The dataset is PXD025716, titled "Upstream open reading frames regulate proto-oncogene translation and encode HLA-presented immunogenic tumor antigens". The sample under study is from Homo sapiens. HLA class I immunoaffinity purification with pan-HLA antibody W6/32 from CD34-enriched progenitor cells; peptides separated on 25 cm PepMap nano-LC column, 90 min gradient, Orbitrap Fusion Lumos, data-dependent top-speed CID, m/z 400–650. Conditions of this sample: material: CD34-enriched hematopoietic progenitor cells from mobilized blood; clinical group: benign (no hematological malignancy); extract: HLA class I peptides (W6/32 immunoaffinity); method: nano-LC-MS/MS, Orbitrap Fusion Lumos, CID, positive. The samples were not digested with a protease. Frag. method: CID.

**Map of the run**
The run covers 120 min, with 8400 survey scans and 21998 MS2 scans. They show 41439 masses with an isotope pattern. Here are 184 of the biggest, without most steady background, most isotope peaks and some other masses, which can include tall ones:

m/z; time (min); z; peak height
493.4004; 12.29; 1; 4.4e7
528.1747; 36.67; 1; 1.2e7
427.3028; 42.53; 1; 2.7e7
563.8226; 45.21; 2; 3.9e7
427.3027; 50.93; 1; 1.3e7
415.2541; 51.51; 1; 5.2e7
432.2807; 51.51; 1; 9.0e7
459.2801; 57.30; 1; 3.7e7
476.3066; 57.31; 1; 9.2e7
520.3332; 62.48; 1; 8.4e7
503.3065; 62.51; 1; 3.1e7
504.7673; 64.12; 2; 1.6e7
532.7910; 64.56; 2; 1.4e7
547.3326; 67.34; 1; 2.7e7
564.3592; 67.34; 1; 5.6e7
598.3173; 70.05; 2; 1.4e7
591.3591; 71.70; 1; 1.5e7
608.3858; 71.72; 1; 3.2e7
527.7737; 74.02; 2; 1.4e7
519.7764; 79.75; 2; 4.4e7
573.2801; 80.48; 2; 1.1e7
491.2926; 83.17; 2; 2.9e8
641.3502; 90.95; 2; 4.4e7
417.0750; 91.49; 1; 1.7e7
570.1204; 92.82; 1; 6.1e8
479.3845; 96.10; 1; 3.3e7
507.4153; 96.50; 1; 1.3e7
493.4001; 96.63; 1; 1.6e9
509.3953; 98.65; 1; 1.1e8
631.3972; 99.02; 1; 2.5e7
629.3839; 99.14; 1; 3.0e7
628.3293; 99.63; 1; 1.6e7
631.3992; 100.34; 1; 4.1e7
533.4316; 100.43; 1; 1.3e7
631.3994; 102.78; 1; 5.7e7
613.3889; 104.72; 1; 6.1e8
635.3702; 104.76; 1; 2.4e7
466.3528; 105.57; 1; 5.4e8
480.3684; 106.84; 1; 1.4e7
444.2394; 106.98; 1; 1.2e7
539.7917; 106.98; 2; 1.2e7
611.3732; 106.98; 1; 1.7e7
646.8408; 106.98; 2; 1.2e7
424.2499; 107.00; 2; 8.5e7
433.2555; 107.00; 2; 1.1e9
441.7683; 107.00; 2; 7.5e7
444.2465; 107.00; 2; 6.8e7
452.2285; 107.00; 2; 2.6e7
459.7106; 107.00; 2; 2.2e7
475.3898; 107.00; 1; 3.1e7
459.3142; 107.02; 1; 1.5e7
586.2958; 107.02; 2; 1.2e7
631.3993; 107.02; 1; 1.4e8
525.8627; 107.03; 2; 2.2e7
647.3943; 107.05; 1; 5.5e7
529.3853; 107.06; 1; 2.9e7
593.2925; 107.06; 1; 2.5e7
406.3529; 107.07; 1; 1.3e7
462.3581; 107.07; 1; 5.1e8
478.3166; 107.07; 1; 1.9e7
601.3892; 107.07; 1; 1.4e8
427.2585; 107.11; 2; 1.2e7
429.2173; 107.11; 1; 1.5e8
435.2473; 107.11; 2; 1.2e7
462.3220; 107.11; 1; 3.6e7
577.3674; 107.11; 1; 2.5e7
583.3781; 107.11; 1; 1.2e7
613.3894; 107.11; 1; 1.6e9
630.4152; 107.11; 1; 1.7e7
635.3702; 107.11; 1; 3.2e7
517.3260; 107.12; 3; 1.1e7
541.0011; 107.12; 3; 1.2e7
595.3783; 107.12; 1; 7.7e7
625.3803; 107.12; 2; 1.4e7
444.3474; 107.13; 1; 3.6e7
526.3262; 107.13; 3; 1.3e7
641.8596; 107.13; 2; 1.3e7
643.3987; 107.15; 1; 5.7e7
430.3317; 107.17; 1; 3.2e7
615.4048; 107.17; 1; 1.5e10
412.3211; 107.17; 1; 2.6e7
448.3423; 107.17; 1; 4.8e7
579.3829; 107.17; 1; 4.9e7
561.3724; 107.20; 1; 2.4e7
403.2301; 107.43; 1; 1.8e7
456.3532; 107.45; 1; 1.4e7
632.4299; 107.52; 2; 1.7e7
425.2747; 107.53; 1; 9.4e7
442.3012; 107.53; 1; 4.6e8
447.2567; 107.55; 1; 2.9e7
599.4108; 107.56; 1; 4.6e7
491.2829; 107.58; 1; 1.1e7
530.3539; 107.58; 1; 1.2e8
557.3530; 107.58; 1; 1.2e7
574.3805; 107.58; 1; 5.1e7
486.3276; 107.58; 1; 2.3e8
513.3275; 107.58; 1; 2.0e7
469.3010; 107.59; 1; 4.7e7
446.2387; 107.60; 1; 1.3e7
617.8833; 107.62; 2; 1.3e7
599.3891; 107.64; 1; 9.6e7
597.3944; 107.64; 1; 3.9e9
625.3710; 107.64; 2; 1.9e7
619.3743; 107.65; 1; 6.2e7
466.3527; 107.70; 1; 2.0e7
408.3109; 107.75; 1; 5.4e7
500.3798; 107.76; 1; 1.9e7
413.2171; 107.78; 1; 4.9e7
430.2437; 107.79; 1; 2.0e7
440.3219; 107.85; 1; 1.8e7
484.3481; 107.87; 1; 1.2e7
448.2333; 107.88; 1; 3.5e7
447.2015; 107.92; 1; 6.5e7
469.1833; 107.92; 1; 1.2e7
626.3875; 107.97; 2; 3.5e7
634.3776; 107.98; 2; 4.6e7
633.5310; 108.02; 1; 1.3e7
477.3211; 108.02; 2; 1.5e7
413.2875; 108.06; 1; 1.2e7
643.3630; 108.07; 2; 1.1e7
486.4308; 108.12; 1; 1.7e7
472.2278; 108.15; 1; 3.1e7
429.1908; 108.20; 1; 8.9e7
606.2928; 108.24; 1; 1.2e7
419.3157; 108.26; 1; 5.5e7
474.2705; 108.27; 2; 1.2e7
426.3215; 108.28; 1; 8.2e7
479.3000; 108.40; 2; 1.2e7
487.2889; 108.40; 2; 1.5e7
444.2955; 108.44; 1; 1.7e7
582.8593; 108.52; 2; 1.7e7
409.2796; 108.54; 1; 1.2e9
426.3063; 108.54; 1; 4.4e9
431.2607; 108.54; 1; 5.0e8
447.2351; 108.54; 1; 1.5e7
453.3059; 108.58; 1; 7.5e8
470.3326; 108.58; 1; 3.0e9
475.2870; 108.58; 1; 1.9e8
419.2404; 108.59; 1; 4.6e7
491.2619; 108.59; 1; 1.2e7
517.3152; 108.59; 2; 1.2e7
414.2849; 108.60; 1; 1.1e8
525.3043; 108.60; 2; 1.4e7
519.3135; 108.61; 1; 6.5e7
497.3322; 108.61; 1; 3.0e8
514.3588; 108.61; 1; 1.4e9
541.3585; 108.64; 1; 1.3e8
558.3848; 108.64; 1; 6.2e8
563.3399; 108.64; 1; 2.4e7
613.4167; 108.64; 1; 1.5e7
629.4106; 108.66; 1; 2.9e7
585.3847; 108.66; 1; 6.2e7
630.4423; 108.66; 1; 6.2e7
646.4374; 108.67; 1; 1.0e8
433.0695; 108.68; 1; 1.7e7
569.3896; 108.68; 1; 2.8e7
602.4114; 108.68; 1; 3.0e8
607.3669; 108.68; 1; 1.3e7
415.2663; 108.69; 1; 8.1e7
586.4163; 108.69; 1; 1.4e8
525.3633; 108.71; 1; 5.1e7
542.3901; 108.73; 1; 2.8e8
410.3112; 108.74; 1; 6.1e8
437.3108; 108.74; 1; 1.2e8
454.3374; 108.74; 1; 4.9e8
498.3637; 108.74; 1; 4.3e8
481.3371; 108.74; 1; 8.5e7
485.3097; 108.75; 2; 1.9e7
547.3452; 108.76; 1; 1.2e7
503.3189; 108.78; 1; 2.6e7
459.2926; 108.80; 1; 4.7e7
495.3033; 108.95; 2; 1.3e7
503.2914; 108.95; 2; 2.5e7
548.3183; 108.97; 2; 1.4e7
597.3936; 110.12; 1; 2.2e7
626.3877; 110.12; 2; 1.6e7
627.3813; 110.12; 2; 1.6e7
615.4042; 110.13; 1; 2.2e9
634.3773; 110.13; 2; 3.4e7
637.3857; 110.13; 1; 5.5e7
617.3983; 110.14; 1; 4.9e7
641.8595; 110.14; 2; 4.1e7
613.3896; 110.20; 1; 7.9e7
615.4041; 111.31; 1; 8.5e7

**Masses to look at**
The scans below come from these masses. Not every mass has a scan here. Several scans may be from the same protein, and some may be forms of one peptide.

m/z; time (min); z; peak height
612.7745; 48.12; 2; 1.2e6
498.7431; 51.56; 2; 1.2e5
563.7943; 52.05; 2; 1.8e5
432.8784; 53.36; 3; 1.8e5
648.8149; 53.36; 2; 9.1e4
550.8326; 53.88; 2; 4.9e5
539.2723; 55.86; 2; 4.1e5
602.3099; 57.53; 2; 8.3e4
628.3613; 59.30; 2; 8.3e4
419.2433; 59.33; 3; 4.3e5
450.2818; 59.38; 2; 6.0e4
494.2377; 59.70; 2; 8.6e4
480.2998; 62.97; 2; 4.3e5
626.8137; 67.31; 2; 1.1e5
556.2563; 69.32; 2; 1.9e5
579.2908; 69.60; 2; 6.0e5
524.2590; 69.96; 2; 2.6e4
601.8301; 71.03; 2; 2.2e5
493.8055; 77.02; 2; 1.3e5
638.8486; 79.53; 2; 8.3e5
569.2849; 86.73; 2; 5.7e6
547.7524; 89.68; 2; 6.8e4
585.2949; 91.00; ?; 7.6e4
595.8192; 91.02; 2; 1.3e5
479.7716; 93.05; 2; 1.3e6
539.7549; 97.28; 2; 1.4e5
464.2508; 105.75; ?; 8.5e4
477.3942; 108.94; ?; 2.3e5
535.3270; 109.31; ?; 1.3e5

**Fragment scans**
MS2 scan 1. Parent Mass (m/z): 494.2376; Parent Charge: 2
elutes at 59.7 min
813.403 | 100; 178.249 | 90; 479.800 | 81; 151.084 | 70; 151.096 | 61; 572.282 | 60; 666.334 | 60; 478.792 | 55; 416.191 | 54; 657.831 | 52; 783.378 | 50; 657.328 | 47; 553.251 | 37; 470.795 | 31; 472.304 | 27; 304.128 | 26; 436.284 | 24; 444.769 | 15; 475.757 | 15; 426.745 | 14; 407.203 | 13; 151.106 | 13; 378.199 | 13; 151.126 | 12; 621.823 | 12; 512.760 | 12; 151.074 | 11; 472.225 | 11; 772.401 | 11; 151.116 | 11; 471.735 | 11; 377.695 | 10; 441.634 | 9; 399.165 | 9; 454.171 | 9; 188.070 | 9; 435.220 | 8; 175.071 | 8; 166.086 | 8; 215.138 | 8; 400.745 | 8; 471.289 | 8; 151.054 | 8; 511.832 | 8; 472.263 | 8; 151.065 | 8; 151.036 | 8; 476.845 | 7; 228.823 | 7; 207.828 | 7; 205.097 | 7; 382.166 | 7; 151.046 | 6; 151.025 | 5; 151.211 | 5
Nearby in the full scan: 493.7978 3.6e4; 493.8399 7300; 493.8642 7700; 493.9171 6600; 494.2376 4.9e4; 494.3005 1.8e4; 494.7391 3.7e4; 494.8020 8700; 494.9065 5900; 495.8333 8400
Annotation:
175.071 b(2)
205.097 y(1)
304.128 b(3)-H2O
399.165 y(3)-NH3
407.203 y(6)^2+
416.191 y(3)
435.220 b(4)
553.251 y(4)
572.282 b(5)
666.334 y(5)
783.378 b(7)
813.403 y(6)
Call: SSFLHPNW
Probability correct: 99%
Source protein: Nucleosome-remodeling factor subunit BPTF (BPTF, Q12830)

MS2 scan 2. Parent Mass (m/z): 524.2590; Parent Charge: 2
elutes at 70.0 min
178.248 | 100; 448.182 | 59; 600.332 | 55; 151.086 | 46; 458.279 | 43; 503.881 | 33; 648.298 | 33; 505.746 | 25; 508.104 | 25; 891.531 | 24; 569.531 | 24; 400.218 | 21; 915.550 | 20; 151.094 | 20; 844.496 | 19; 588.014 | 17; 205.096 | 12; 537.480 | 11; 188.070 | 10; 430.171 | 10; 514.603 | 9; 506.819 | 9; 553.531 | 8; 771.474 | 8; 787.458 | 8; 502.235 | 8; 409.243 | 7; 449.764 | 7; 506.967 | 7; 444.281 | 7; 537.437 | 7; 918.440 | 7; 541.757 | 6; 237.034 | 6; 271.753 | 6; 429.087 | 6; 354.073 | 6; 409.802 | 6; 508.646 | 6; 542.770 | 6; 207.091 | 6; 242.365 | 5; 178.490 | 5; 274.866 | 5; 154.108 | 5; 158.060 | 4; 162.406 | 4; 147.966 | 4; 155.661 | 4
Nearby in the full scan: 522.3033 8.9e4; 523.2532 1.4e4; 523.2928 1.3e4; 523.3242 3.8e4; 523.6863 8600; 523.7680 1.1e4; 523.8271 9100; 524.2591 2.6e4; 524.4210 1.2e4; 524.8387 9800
Annotation:
205.096 y(1)
400.218 b(4)
430.171 y(3)-H2O
448.182 y(3)
600.332 b(6)
648.298 y(5)
Call: SALQSINEW
Probability correct: 85%
Source protein: Serpin H1 (SERPINH1, P50454)

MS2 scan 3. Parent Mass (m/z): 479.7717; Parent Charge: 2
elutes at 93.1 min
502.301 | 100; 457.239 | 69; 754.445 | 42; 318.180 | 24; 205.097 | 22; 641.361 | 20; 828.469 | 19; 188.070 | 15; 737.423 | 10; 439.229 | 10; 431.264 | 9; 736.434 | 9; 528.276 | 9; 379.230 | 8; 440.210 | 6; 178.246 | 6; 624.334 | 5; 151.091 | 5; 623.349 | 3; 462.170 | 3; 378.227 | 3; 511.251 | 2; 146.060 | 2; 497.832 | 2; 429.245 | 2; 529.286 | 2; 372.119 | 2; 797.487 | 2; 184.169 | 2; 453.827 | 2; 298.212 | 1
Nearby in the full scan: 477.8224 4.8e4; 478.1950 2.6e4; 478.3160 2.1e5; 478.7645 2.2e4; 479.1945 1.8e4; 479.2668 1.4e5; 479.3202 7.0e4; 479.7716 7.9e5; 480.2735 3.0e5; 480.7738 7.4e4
Annotation:
205.097 y(1)
298.212 internal-IAL
318.180 y(2)
429.245 a(5)
431.264 y(3)
439.229 b(5)-H2O
440.210 b(5)-NH3
457.239 b(5)
502.301 y(4)
511.251 b(6)-NH3
528.276 b(6)
623.349 b(7)-H2O
624.334 b(7)-NH3
641.361 b(7)
736.434 b(8)-H2O
737.423 b(8)-NH3
754.445 b(8)
Call: TANGIALLW
Probability correct: 99%
Source protein: Pre-mRNA-processing-splicing factor 8 (PRPF8, Q6P2Q9)

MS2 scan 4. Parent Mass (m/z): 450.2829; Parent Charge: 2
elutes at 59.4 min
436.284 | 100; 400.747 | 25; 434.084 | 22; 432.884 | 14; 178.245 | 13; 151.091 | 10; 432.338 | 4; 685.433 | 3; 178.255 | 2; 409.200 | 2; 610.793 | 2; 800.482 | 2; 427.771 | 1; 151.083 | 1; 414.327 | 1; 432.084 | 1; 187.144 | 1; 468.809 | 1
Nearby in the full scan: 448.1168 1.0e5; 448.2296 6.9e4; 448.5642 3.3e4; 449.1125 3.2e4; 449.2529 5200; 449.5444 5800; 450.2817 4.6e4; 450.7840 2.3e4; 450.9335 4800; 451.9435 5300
Annotation: no ion series assigned
Call: none found

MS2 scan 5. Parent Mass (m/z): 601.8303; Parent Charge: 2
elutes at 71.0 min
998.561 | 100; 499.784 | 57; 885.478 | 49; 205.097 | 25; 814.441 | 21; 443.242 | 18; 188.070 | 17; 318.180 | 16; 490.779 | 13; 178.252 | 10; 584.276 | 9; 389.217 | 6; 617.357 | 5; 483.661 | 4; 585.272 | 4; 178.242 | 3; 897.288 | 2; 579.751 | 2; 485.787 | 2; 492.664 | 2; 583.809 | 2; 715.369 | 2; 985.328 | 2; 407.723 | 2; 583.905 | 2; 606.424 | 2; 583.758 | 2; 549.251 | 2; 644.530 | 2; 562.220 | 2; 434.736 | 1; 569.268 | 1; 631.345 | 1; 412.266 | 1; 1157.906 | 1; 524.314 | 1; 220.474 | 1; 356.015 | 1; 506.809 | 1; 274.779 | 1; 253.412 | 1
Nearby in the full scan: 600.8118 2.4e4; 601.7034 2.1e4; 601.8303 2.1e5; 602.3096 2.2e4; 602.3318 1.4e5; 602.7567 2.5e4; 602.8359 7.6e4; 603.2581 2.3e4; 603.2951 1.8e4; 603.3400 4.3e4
Annotation:
205.097 y(1)
318.180 y(2)
389.217 y(3)
407.723 b(8)^2+
412.266 b(4)
443.242 b(9)^2+
490.779 b(10)-H2O^2+
499.784 b(10)^2+
715.369 b(7)
814.441 b(8)
885.478 b(9)
998.561 b(10)
Call: RAALSDTVALW
Probability correct: 95%
Source protein: MHC class II transactivator (CIITA, P33076)

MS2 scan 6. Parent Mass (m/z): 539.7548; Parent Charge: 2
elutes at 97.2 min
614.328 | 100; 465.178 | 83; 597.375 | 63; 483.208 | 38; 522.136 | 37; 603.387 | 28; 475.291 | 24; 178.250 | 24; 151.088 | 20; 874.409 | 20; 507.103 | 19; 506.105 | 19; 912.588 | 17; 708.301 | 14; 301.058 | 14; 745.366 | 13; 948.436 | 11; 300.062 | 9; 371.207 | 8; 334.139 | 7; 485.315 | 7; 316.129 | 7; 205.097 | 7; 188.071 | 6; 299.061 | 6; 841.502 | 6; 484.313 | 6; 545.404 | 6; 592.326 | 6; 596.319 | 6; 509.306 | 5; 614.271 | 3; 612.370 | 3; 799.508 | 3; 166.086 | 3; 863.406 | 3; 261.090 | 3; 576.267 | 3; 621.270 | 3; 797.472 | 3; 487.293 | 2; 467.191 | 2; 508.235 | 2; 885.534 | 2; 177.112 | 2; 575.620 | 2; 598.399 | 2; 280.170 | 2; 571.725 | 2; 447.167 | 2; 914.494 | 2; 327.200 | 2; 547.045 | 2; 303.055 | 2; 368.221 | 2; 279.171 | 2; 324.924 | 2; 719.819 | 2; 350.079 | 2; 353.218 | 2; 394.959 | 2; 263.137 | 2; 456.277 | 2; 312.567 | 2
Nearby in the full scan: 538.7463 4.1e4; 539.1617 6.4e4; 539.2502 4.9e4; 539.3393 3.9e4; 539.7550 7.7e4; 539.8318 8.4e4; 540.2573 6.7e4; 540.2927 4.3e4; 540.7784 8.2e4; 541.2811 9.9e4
Annotation:
205.097 y(1)
316.129 y(2)-H2O
334.139 y(2)
371.207 b(3)
447.167 y(3)-H2O
465.178 y(3)
596.319 b(6)-H2O
614.328 b(6)
621.270 y(5)
708.301 y(6)
745.366 b(7)
874.409 b(8)
Call: LAWSGVMEW
Probability correct: 99%
Source protein: Prostate tumor-overexpressed gene 1 protein (PTOV1, Q86YD1)
Probable co-eluting peptide: KTFLIPVLF [z=2] - y(1) 166.086, y(2) 279.171, y(4) 475.291, b(5) 603.387, b(7) 799.508, b(8) 912.588

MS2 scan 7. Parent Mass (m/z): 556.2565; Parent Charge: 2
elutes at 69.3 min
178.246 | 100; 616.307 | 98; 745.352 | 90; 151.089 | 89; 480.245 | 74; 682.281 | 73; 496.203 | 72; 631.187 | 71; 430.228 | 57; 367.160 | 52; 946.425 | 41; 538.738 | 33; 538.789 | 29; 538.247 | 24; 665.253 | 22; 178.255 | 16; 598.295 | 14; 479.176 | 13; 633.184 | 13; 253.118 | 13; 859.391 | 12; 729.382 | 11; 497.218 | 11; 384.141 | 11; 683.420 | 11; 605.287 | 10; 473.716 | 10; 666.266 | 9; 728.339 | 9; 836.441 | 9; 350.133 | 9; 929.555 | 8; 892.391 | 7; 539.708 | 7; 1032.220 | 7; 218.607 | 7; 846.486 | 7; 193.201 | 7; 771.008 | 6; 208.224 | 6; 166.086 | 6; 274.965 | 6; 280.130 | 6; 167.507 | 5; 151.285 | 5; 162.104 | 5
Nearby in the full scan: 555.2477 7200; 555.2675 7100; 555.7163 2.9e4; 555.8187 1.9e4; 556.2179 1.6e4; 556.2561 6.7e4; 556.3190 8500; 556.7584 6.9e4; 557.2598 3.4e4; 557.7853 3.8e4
Annotation:
166.086 y(1)
253.118 y(2)
350.133 y(3)-NH3
367.160 y(3)
430.228 b(4)
479.176 y(4)-NH3
496.203 y(4)
598.295 b(5)-H2O
616.307 b(5)
665.253 y(5)-NH3
682.281 y(5)
745.352 b(6)
859.391 b(7)
946.425 b(8)
Call: TTVQWENSF
Probability correct: 99%
Source protein: Pre-mRNA-processing-splicing factor 8 (PRPF8, Q6P2Q9)

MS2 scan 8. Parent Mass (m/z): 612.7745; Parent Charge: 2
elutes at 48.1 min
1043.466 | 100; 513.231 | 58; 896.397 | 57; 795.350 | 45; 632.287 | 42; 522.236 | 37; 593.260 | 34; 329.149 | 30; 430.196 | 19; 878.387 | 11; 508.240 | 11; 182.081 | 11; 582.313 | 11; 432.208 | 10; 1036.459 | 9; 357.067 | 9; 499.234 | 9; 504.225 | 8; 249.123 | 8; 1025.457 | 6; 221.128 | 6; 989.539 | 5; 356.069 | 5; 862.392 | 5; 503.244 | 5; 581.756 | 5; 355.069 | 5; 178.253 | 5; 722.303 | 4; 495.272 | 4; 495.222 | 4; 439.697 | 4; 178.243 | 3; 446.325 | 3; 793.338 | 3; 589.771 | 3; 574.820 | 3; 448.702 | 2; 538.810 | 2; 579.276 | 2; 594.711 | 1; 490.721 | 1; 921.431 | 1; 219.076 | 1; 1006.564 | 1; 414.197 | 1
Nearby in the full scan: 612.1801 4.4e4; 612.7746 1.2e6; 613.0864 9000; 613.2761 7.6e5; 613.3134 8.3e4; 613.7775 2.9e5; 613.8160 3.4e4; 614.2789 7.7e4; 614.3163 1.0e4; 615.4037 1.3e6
Annotation:
182.081 y(1)
221.128 internal-TF-CO
249.123 internal-TF
329.149 y(2)
414.197 b(4)-H2O
430.196 y(3)
432.208 b(4)
439.697 b(8)-H2O^2+
448.702 b(8)^2+
503.244 b(5)
513.231 b(9)-H2O^2+
522.236 b(9)^2+
593.260 y(4)
632.287 b(6)
722.303 y(5)
793.338 y(6)
795.350 b(7)
878.387 b(8)-H2O
896.397 b(8)
921.431 y(7)
1025.457 b(9)-H2O
1036.459 y(8)
1043.466 b(9)
Call: STDKAEYTFY
Probability correct: 99%
Source protein: Recombining binding protein suppressor of hairless (RBPJ, Q06330)

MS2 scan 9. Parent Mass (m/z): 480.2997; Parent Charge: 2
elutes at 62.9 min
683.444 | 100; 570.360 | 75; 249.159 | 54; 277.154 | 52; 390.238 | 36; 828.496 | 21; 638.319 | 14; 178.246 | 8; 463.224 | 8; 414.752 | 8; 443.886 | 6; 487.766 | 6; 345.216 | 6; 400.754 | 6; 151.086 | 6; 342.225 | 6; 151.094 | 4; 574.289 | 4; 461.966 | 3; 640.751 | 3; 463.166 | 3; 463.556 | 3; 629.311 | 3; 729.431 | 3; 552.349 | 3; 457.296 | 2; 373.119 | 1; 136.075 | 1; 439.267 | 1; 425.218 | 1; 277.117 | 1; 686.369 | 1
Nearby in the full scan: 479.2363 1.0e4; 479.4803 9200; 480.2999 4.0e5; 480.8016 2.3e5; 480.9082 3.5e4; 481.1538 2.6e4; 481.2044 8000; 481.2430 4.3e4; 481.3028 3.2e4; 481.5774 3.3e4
Annotation:
136.075 immonium Y
249.159 a(2)
277.154 b(2)
342.225 y(6)^2+
345.216 y(3)
390.238 b(3)
414.752 b(7)^2+
439.267 internal-PKNV
570.360 y(5)
683.444 y(6)
729.431 b(6)
828.496 b(7)
Call: YILPKNVL
Probability correct: 99%
Source protein: Pre-mRNA-processing-splicing factor 8 (PRPF8, Q6P2Q9)

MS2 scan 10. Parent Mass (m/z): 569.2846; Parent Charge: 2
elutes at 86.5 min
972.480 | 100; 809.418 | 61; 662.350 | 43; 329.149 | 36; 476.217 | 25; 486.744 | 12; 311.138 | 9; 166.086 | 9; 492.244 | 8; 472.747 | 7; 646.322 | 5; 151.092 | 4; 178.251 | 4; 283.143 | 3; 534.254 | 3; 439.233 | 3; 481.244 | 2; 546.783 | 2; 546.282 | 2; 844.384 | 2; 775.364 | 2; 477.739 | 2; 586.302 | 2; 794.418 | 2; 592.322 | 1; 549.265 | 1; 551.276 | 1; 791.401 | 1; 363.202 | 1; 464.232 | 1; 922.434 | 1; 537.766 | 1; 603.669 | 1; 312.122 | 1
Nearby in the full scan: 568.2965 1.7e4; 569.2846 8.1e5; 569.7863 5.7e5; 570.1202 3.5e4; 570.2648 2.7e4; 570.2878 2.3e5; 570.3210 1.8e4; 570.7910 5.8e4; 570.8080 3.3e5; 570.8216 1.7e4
Annotation:
166.086 y(1)
311.138 y(2)-H2O
329.149 y(2)
363.202 b(3)
476.217 y(3)
477.739 b(8)-H2O^2+
481.244 internal-GLFY
486.744 b(8)^2+
492.244 b(4)
549.265 b(5)
646.322 y(5)
662.350 b(6)
775.364 y(6)
791.401 b(7)-H2O
809.418 b(7)
922.434 y(7)
972.480 b(8)
Call: KSFEGLFYF
Probability correct: 99%
Source protein: Clathrin heavy chain 1 (CLTC, Q00610)

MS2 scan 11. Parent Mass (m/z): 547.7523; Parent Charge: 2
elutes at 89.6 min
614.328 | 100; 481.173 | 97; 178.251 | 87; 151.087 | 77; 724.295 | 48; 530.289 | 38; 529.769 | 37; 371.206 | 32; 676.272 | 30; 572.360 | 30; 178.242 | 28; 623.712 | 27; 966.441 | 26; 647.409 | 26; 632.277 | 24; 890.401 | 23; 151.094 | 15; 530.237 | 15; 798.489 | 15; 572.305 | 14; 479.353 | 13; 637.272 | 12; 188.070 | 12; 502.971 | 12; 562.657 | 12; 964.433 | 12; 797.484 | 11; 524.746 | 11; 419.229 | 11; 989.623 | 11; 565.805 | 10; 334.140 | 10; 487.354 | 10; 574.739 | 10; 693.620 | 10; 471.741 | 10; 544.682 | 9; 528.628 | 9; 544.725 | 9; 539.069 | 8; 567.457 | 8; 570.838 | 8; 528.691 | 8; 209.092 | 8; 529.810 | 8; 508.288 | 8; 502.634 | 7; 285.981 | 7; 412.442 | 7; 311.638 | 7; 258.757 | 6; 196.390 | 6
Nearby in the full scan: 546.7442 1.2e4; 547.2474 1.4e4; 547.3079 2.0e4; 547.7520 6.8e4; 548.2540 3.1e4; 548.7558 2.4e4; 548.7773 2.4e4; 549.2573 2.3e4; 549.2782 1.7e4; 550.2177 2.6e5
Relative to scan 6, the neutral mass is about 15.99 Da heavier. Recurring here: scan 6's b(3), b(6) and y(2). Shifted by that mass: that scan's b(8) to 890.401, y(3) to 481.173, y(6) to 724.295.
Annotation:
334.140 y(2)
371.206 b(3)
481.173 y(3)
614.328 b(6)
724.295 y(6)
890.401 b(8)
Call: LAWSGVM[Oxidation]EW
Probability correct: 99%
Source protein: Prostate tumor-overexpressed gene 1 protein (PTOV1, Q86YD1)

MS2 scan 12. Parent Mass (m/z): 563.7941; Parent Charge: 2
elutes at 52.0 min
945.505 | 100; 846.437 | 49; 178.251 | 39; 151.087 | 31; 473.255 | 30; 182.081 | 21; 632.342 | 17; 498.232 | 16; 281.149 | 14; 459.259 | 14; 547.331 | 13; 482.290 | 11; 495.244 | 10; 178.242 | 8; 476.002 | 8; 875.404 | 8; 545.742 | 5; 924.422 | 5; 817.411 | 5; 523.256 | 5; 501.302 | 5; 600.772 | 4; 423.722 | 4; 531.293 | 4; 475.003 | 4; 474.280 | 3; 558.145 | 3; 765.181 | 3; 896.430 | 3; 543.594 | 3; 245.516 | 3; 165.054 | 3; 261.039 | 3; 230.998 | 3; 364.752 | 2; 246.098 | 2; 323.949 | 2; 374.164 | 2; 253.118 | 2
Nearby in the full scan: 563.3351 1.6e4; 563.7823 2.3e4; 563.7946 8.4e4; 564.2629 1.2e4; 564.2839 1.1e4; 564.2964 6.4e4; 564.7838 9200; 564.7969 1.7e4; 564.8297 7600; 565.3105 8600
Annotation:
182.081 y(1)
281.149 y(2)
423.722 b(8)^2+
473.255 b(9)^2+
495.244 y(4)
501.302 b(5)
632.342 b(6)
846.437 b(8)
945.505 b(9)
Call: KTVTAMDVVY
Probability correct: 90%
Source protein: Histone H4 (H4C1, P62805)

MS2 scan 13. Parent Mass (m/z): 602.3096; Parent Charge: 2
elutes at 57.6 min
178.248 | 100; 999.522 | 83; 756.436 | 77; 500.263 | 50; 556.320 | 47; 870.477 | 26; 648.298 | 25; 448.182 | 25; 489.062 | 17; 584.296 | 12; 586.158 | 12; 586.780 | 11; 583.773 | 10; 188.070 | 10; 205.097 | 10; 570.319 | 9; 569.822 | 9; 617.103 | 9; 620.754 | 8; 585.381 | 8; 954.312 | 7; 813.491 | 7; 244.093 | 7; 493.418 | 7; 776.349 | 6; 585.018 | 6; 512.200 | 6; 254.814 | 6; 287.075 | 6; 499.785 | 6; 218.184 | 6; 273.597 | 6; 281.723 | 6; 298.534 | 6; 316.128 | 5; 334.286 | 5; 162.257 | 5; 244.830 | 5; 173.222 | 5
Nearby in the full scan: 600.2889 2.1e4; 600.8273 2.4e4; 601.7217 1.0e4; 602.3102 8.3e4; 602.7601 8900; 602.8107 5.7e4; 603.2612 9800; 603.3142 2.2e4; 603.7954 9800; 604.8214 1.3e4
Compared with scan 2, the neutral mass is about 156.10 Da heavier. Recurring here: that scan's y(1), y(3) and y(5). Moved by the same mass: scan 2's b(4) to 556.320 (b(5) here), b(6) to 756.436 (b(7) here).
Annotation:
205.097 y(1)
244.093 internal-NE
316.128 y(2)-H2O
448.182 y(3)
500.263 b(9)^2+
556.320 b(5)
648.298 y(5)
756.436 b(7)
776.349 y(6)
870.477 b(8)
999.522 b(9)
Call: RSALQSINEW
Probability correct: 99%
Source protein: Serpin H1 (SERPINH1, P50454)

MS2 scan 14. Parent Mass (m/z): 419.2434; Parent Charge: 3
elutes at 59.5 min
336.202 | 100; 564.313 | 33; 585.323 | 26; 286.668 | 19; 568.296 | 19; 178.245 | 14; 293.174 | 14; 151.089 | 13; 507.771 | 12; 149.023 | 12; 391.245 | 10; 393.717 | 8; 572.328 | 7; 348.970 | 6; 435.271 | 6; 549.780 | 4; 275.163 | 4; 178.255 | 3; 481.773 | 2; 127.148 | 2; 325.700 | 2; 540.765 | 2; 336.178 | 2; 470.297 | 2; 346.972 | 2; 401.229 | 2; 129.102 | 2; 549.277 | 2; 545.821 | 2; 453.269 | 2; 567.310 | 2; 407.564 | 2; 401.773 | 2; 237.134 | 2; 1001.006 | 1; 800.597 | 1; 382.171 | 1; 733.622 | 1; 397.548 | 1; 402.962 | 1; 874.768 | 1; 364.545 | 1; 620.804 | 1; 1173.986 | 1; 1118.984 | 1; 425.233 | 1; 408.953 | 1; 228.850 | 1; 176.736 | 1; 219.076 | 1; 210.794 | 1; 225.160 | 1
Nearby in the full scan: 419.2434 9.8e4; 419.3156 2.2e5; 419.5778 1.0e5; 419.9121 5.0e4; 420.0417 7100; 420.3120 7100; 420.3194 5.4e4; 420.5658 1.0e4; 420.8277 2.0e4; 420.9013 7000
Annotation:
225.160 b(2)-NH3
237.134 internal-VH
286.668 y(4)^2+
336.202 y(5)^2+
393.717 y(6)^2+
435.271 y(3)
453.269 b(4)-NH3
470.297 b(4)
507.771 y(8)^2+
545.821 b(9)^2+
564.313 y(9)^2+
567.310 b(5)-H2O
568.296 b(5)-NH3
572.328 y(4)
585.323 b(5)
Call: KLIDDVHRLF
Probability correct: 99%
Source protein: Signal recognition particle receptor subunit alpha (SRPRA, P08240)

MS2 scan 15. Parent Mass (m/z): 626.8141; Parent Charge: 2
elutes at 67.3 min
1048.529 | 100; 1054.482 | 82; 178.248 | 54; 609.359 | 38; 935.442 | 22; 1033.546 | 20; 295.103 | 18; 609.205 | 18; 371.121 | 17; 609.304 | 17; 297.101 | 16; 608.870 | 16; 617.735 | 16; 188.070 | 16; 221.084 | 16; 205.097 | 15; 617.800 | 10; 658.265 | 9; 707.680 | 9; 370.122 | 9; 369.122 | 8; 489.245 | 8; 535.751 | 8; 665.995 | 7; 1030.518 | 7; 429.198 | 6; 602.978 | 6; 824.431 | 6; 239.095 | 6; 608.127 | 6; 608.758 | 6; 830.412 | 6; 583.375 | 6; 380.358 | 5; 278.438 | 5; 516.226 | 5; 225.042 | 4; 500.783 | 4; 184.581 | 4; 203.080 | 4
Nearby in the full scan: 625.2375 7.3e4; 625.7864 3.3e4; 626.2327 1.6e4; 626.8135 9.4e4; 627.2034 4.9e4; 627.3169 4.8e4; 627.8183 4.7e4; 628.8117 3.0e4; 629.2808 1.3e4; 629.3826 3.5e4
Annotation:
205.097 y(1)
429.198 b(4)
516.226 b(5)
609.304 y(5)
617.800 parent-H2O^2+
824.431 y(7)
935.442 b(9)
1030.518 b(10)-H2O
1048.529 b(10)
1054.482 y(9)
Call: VVDDSKGSFLW
Probability correct: 99%
Source protein: DNA excision repair protein ERCC-5 (ERCC5, P28715)

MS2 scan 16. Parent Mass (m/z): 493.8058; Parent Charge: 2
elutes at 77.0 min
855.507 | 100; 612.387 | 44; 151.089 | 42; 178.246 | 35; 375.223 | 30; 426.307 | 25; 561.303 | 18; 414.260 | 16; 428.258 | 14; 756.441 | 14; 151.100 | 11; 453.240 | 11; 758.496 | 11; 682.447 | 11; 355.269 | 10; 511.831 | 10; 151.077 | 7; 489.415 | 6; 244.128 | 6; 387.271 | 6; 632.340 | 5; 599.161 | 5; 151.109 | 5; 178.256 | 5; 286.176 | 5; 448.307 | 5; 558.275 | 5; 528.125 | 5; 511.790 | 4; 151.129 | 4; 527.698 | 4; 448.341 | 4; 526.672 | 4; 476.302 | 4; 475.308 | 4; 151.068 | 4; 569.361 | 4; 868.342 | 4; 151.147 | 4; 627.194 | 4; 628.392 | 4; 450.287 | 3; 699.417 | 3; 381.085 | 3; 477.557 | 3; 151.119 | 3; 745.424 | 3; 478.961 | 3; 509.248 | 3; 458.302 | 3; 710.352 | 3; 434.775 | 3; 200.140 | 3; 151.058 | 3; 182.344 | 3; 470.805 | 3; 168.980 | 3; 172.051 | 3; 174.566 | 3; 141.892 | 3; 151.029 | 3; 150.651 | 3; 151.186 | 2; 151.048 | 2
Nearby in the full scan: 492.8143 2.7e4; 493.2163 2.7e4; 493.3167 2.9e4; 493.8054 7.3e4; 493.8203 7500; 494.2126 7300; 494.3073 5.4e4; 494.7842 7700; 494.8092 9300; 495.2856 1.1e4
Annotation:
244.128 internal-SGV
355.269 b(3)
375.223 y(4)
426.307 b(4)
428.258 b(8)^2+
561.303 y(5)
612.387 b(5)
632.340 y(6)
699.417 b(6)
745.424 y(7)
756.441 b(7)
855.507 b(8)
Call: KLLAWSGVL
Probability correct: 99%
Source protein: Prostate tumor-overexpressed gene 1 protein (PTOV1, Q86YD1) (or a close relative)

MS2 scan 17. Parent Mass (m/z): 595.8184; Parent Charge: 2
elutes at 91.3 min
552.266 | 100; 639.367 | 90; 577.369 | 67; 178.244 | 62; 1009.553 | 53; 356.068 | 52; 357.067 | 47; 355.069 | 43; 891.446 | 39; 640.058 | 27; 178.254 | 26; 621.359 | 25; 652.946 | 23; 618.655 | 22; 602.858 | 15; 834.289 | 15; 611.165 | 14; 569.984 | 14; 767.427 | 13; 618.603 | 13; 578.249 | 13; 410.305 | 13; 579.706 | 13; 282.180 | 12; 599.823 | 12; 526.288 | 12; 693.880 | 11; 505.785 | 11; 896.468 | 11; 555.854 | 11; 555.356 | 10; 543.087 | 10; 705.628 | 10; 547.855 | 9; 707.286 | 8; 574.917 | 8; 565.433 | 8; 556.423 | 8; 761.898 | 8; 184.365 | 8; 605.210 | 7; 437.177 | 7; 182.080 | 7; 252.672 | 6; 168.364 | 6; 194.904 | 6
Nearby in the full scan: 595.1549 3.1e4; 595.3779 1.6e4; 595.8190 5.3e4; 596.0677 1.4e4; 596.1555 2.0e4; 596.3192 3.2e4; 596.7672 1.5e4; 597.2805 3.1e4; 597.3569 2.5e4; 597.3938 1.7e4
Annotation:
182.080 y(1)
282.180 b(3)-H2O
526.288 b(5)
552.266 y(4)
621.359 b(6)-H2O
639.367 b(6)
767.427 b(7)
891.446 y(7)
896.468 b(8)
1009.553 b(9)
Call: VSLPEIQELY
Probability correct: 99%
Source protein: Lysine-specific demethylase 5B (KDM5B, Q9UGL1)

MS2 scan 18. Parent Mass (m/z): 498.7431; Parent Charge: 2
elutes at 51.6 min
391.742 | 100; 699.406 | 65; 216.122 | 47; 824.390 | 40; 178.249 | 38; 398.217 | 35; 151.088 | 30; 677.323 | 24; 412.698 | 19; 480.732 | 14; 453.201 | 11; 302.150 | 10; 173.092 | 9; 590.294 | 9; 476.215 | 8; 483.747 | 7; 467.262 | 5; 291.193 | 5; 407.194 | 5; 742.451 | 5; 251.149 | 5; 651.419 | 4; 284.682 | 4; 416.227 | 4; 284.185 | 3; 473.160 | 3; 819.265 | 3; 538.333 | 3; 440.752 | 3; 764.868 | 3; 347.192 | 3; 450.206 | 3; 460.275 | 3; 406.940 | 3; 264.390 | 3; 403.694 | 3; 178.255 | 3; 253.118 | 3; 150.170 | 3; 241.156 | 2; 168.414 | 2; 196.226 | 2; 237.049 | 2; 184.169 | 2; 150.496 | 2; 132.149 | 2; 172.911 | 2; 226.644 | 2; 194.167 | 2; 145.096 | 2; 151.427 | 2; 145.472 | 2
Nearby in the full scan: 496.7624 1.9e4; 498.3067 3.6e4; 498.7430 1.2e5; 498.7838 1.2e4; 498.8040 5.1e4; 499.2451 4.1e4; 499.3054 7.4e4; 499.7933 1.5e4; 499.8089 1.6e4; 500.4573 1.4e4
Annotation:
145.096 a(2)
173.092 b(2)
253.118 y(2)
302.150 b(3)-H2O
403.694 y(7)-H2O^2+
407.194 b(4)
412.698 y(7)^2+
476.215 b(5)-H2O
590.294 y(5)
677.323 y(6)
824.390 y(7)
Call: ATFSSIHSF
Probability correct: 99%
Source protein: Perilipin-3 (PLIN3, O60664)

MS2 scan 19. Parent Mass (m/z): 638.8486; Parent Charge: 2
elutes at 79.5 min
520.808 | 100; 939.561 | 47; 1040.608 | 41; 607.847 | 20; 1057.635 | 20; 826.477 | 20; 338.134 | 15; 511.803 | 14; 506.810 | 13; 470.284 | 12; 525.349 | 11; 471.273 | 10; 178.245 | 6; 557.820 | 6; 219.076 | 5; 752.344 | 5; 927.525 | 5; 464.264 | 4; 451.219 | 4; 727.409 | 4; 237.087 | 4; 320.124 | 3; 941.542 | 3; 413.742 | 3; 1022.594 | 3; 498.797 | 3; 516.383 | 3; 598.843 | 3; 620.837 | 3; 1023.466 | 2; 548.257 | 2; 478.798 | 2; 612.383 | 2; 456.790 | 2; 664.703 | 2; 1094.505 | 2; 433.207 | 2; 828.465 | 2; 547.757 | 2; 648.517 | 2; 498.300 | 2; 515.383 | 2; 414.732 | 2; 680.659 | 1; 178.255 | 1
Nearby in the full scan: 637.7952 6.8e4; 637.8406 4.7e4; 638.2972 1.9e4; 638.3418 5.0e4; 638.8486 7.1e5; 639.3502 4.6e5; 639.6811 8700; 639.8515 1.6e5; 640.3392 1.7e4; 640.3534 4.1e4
Annotation: no ion series assigned
Call: unknown

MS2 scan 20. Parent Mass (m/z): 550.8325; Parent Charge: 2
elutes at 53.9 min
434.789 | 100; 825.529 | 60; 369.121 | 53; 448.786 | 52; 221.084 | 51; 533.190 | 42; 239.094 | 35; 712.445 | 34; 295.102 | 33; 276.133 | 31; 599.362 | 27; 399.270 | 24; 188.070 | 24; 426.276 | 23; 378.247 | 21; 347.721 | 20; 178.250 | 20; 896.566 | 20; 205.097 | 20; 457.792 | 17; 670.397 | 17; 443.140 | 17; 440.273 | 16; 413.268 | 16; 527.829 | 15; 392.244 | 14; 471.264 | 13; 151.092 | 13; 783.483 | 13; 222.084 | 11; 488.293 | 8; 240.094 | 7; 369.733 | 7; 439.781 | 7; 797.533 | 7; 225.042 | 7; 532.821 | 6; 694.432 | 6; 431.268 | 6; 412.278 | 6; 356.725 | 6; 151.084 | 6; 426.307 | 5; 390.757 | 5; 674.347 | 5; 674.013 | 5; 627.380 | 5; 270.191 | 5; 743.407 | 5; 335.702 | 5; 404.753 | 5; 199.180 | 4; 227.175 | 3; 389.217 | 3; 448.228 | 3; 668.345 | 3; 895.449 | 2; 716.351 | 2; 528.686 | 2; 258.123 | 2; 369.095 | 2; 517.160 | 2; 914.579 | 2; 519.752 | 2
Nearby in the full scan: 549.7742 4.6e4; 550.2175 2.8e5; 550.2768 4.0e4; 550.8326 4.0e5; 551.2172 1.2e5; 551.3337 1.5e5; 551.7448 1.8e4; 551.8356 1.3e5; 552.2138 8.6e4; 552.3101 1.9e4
Annotation:
205.097 y(1)
258.123 y(2)-H2O
270.191 b(2)
276.133 y(2)
347.721 b(6)-H2O^2+
356.725 b(6)^2+
389.217 y(3)
404.753 b(7)-NH3^2+
413.268 b(7)^2+
426.307 internal-KLLA
439.781 b(8)-H2O^2+
440.273 b(8)-NH3^2+
448.786 b(8)^2+
471.264 b(4)
599.362 b(5)
694.432 b(6)-H2O
712.445 b(6)
797.533 a(7)
825.529 b(7)
896.566 b(8)
Call: RLSNKLLAW
Probability correct: 99%
Source protein: Prostate tumor-overexpressed gene 1 protein (PTOV1, Q86YD1)

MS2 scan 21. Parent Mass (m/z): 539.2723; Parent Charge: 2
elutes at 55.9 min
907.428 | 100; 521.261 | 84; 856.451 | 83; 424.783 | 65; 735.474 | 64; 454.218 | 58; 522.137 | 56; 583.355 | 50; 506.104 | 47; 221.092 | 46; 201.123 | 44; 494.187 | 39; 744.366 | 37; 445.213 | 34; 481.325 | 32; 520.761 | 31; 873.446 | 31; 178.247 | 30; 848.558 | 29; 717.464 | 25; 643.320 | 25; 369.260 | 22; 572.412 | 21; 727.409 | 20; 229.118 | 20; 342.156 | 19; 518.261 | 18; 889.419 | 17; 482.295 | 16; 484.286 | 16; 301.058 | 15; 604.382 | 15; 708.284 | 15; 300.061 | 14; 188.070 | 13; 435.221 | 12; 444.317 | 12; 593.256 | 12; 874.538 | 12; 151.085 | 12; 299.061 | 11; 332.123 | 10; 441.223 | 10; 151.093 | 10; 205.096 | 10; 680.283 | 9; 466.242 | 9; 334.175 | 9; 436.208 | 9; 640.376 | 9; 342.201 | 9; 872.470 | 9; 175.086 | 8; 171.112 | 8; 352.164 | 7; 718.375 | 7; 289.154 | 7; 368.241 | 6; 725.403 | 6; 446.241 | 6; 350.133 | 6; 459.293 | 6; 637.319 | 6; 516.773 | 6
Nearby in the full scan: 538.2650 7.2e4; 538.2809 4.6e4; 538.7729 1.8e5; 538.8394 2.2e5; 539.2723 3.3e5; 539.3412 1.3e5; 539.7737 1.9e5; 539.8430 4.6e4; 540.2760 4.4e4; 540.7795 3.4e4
Annotation:
171.112 b(2)
205.096 y(1)
334.175 b(3)
342.156 y(2)
435.221 b(4)
441.223 y(3)
445.213 y(7)-H2O^2+
454.218 y(7)^2+
518.261 b(5)-H2O
637.319 b(6)
643.320 y(5)
718.375 b(7)-H2O
744.366 y(6)
873.446 b(8)
889.419 y(7)-H2O
907.428 y(7)
Call: AVYTTTVHW
Probability correct: 99%
Source protein: Pre-mRNA-processing-splicing factor 8 (PRPF8, Q6P2Q9)
Probable co-eluting peptide: DIIYKKIAL [z=2] - b(2) 229.118, b(3) 342.201, y(4) 444.317, y(5) 572.412, y(6) 735.474, y(7) 848.558, b(7) 874.538

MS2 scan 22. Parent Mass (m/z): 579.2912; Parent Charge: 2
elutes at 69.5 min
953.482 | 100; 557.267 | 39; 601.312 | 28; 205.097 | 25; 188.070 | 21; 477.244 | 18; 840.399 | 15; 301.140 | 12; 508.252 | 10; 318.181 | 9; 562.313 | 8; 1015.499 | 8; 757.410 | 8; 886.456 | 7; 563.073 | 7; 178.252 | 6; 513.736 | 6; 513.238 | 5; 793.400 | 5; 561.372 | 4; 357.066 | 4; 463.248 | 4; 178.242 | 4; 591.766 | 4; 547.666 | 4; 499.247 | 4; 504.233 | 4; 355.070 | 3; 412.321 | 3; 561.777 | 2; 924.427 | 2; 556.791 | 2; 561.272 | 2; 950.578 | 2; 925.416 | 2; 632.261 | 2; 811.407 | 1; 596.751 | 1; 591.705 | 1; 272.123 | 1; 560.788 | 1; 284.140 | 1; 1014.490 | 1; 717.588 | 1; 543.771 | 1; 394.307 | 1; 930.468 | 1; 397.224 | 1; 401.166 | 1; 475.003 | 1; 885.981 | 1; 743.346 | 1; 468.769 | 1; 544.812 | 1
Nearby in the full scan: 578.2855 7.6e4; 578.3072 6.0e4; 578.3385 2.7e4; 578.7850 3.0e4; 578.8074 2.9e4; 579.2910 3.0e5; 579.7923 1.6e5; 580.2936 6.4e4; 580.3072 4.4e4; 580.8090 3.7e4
Annotation:
205.097 y(1)
272.123 b(3)
284.140 internal-PW
318.181 y(2)
397.224 internal-PWL
401.166 b(4)
477.244 b(8)^2+
499.247 y(7)-H2O^2+
508.252 y(7)^2+
543.771 y(8)^2+
557.267 b(5)
601.312 y(4)
757.410 y(5)
840.399 b(7)
886.456 y(6)
953.482 b(8)
1015.499 y(7)
Call: AAEERPWLW
Probability correct: 99%
Source protein: Calnexin (CANX, P27824)

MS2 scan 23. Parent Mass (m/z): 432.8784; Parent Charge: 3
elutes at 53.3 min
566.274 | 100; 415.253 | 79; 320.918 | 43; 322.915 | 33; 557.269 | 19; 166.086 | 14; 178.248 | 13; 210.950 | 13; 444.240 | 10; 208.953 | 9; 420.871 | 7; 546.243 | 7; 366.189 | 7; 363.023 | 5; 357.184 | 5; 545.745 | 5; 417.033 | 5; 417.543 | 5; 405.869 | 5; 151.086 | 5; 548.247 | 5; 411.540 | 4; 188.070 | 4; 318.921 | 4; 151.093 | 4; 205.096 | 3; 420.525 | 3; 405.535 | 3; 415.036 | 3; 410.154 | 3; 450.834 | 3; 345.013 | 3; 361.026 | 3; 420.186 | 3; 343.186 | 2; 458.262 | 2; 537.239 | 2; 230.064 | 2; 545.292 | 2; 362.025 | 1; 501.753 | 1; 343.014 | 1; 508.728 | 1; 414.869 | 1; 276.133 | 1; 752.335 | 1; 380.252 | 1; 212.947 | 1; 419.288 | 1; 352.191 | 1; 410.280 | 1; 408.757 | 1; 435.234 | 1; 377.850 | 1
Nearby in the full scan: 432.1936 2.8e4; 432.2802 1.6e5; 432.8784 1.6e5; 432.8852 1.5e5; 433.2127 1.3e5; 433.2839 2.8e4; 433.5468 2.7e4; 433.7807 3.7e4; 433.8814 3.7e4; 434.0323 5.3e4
Annotation:
166.086 y(1)
357.184 b(6)-H2O^2+
366.189 b(6)^2+
410.154 y(3)
420.186 y(6)^2+
435.234 b(7)-H2O^2+
444.240 b(7)^2+
458.262 b(4)
501.753 b(8)^2+
545.292 b(5)
548.247 y(4)-H2O
557.269 b(9)-H2O^2+
566.274 b(9)^2+
752.335 y(5)
Call: KTLDSWRDEF
Probability correct: 99%
Source protein: Ras-related protein Rab-7a (RAB7A, P51149)

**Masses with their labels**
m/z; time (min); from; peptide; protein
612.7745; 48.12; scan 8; STDKAEYTFY; RBPJ
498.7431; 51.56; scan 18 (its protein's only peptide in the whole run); ATFSSIHSF; PLIN3 (rests on one peptide)
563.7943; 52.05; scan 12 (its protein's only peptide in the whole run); KTVTAMDVVY; H4C1 (rests on one peptide)
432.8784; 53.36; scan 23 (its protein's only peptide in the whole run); KTLDSWRDEF; RAB7A (rests on one peptide)
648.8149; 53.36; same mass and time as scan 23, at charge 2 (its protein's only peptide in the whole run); KTLDSWRDEF; RAB7A (rests on one peptide)
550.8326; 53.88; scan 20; RLSNKLLAW; PTOV1
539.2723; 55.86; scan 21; AVYTTTVHW; PRPF8
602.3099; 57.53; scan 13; RSALQSINEW; SERPINH1
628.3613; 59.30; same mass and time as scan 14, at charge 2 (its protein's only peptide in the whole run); KLIDDVHRLF; SRPRA (rests on one peptide)
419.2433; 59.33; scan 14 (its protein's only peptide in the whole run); KLIDDVHRLF; SRPRA (rests on one peptide)
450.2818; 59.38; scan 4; unlabelled; -
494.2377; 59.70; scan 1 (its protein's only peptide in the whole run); SSFLHPNW; BPTF (rests on one peptide)
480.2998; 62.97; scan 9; YILPKNVL; PRPF8
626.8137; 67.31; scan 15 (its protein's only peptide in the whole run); VVDDSKGSFLW; ERCC5 (rests on one peptide)
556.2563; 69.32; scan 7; TTVQWENSF; PRPF8
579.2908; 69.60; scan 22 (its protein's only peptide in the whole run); AAEERPWLW; CANX (rests on one peptide)
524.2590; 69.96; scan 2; SALQSINEW; SERPINH1
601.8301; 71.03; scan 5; RAALSDTVALW; CIITA
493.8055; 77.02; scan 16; KLLAWSGVL; PTOV1 (or a close relative)
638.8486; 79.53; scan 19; unlabelled; -
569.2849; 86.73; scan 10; KSFEGLFYF; CLTC
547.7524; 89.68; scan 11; LAWSGVM[Oxidation]EW; PTOV1
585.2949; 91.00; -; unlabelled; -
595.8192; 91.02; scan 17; VSLPEIQELY; KDM5B
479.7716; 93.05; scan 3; TANGIALLW; PRPF8
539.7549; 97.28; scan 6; LAWSGVMEW; PTOV1
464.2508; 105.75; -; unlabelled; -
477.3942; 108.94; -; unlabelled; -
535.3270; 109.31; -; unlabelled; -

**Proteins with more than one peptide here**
- Scans 2 and 13: 2 peptides of Serpin H1 (SERPINH1, P50454). These scans cover residues 167-176 of its 418 residues.
- Scans 3, 7, 9 and 21: 4 peptides of Pre-mRNA-processing-splicing factor 8 (PRPF8, Q6P2Q9). These scans cover residues 398-406, 808-816, 1166-1174 and 2104-2111 of its 2335 residues.
- Scans 6, 11, 16 and 20: 3 peptides of Prostate tumor-overexpressed gene 1 protein (PTOV1, Q86YD1). These scans cover residues 87-99 and 258-266 of its 416 residues. 1 of the peptides could also come from a close relative.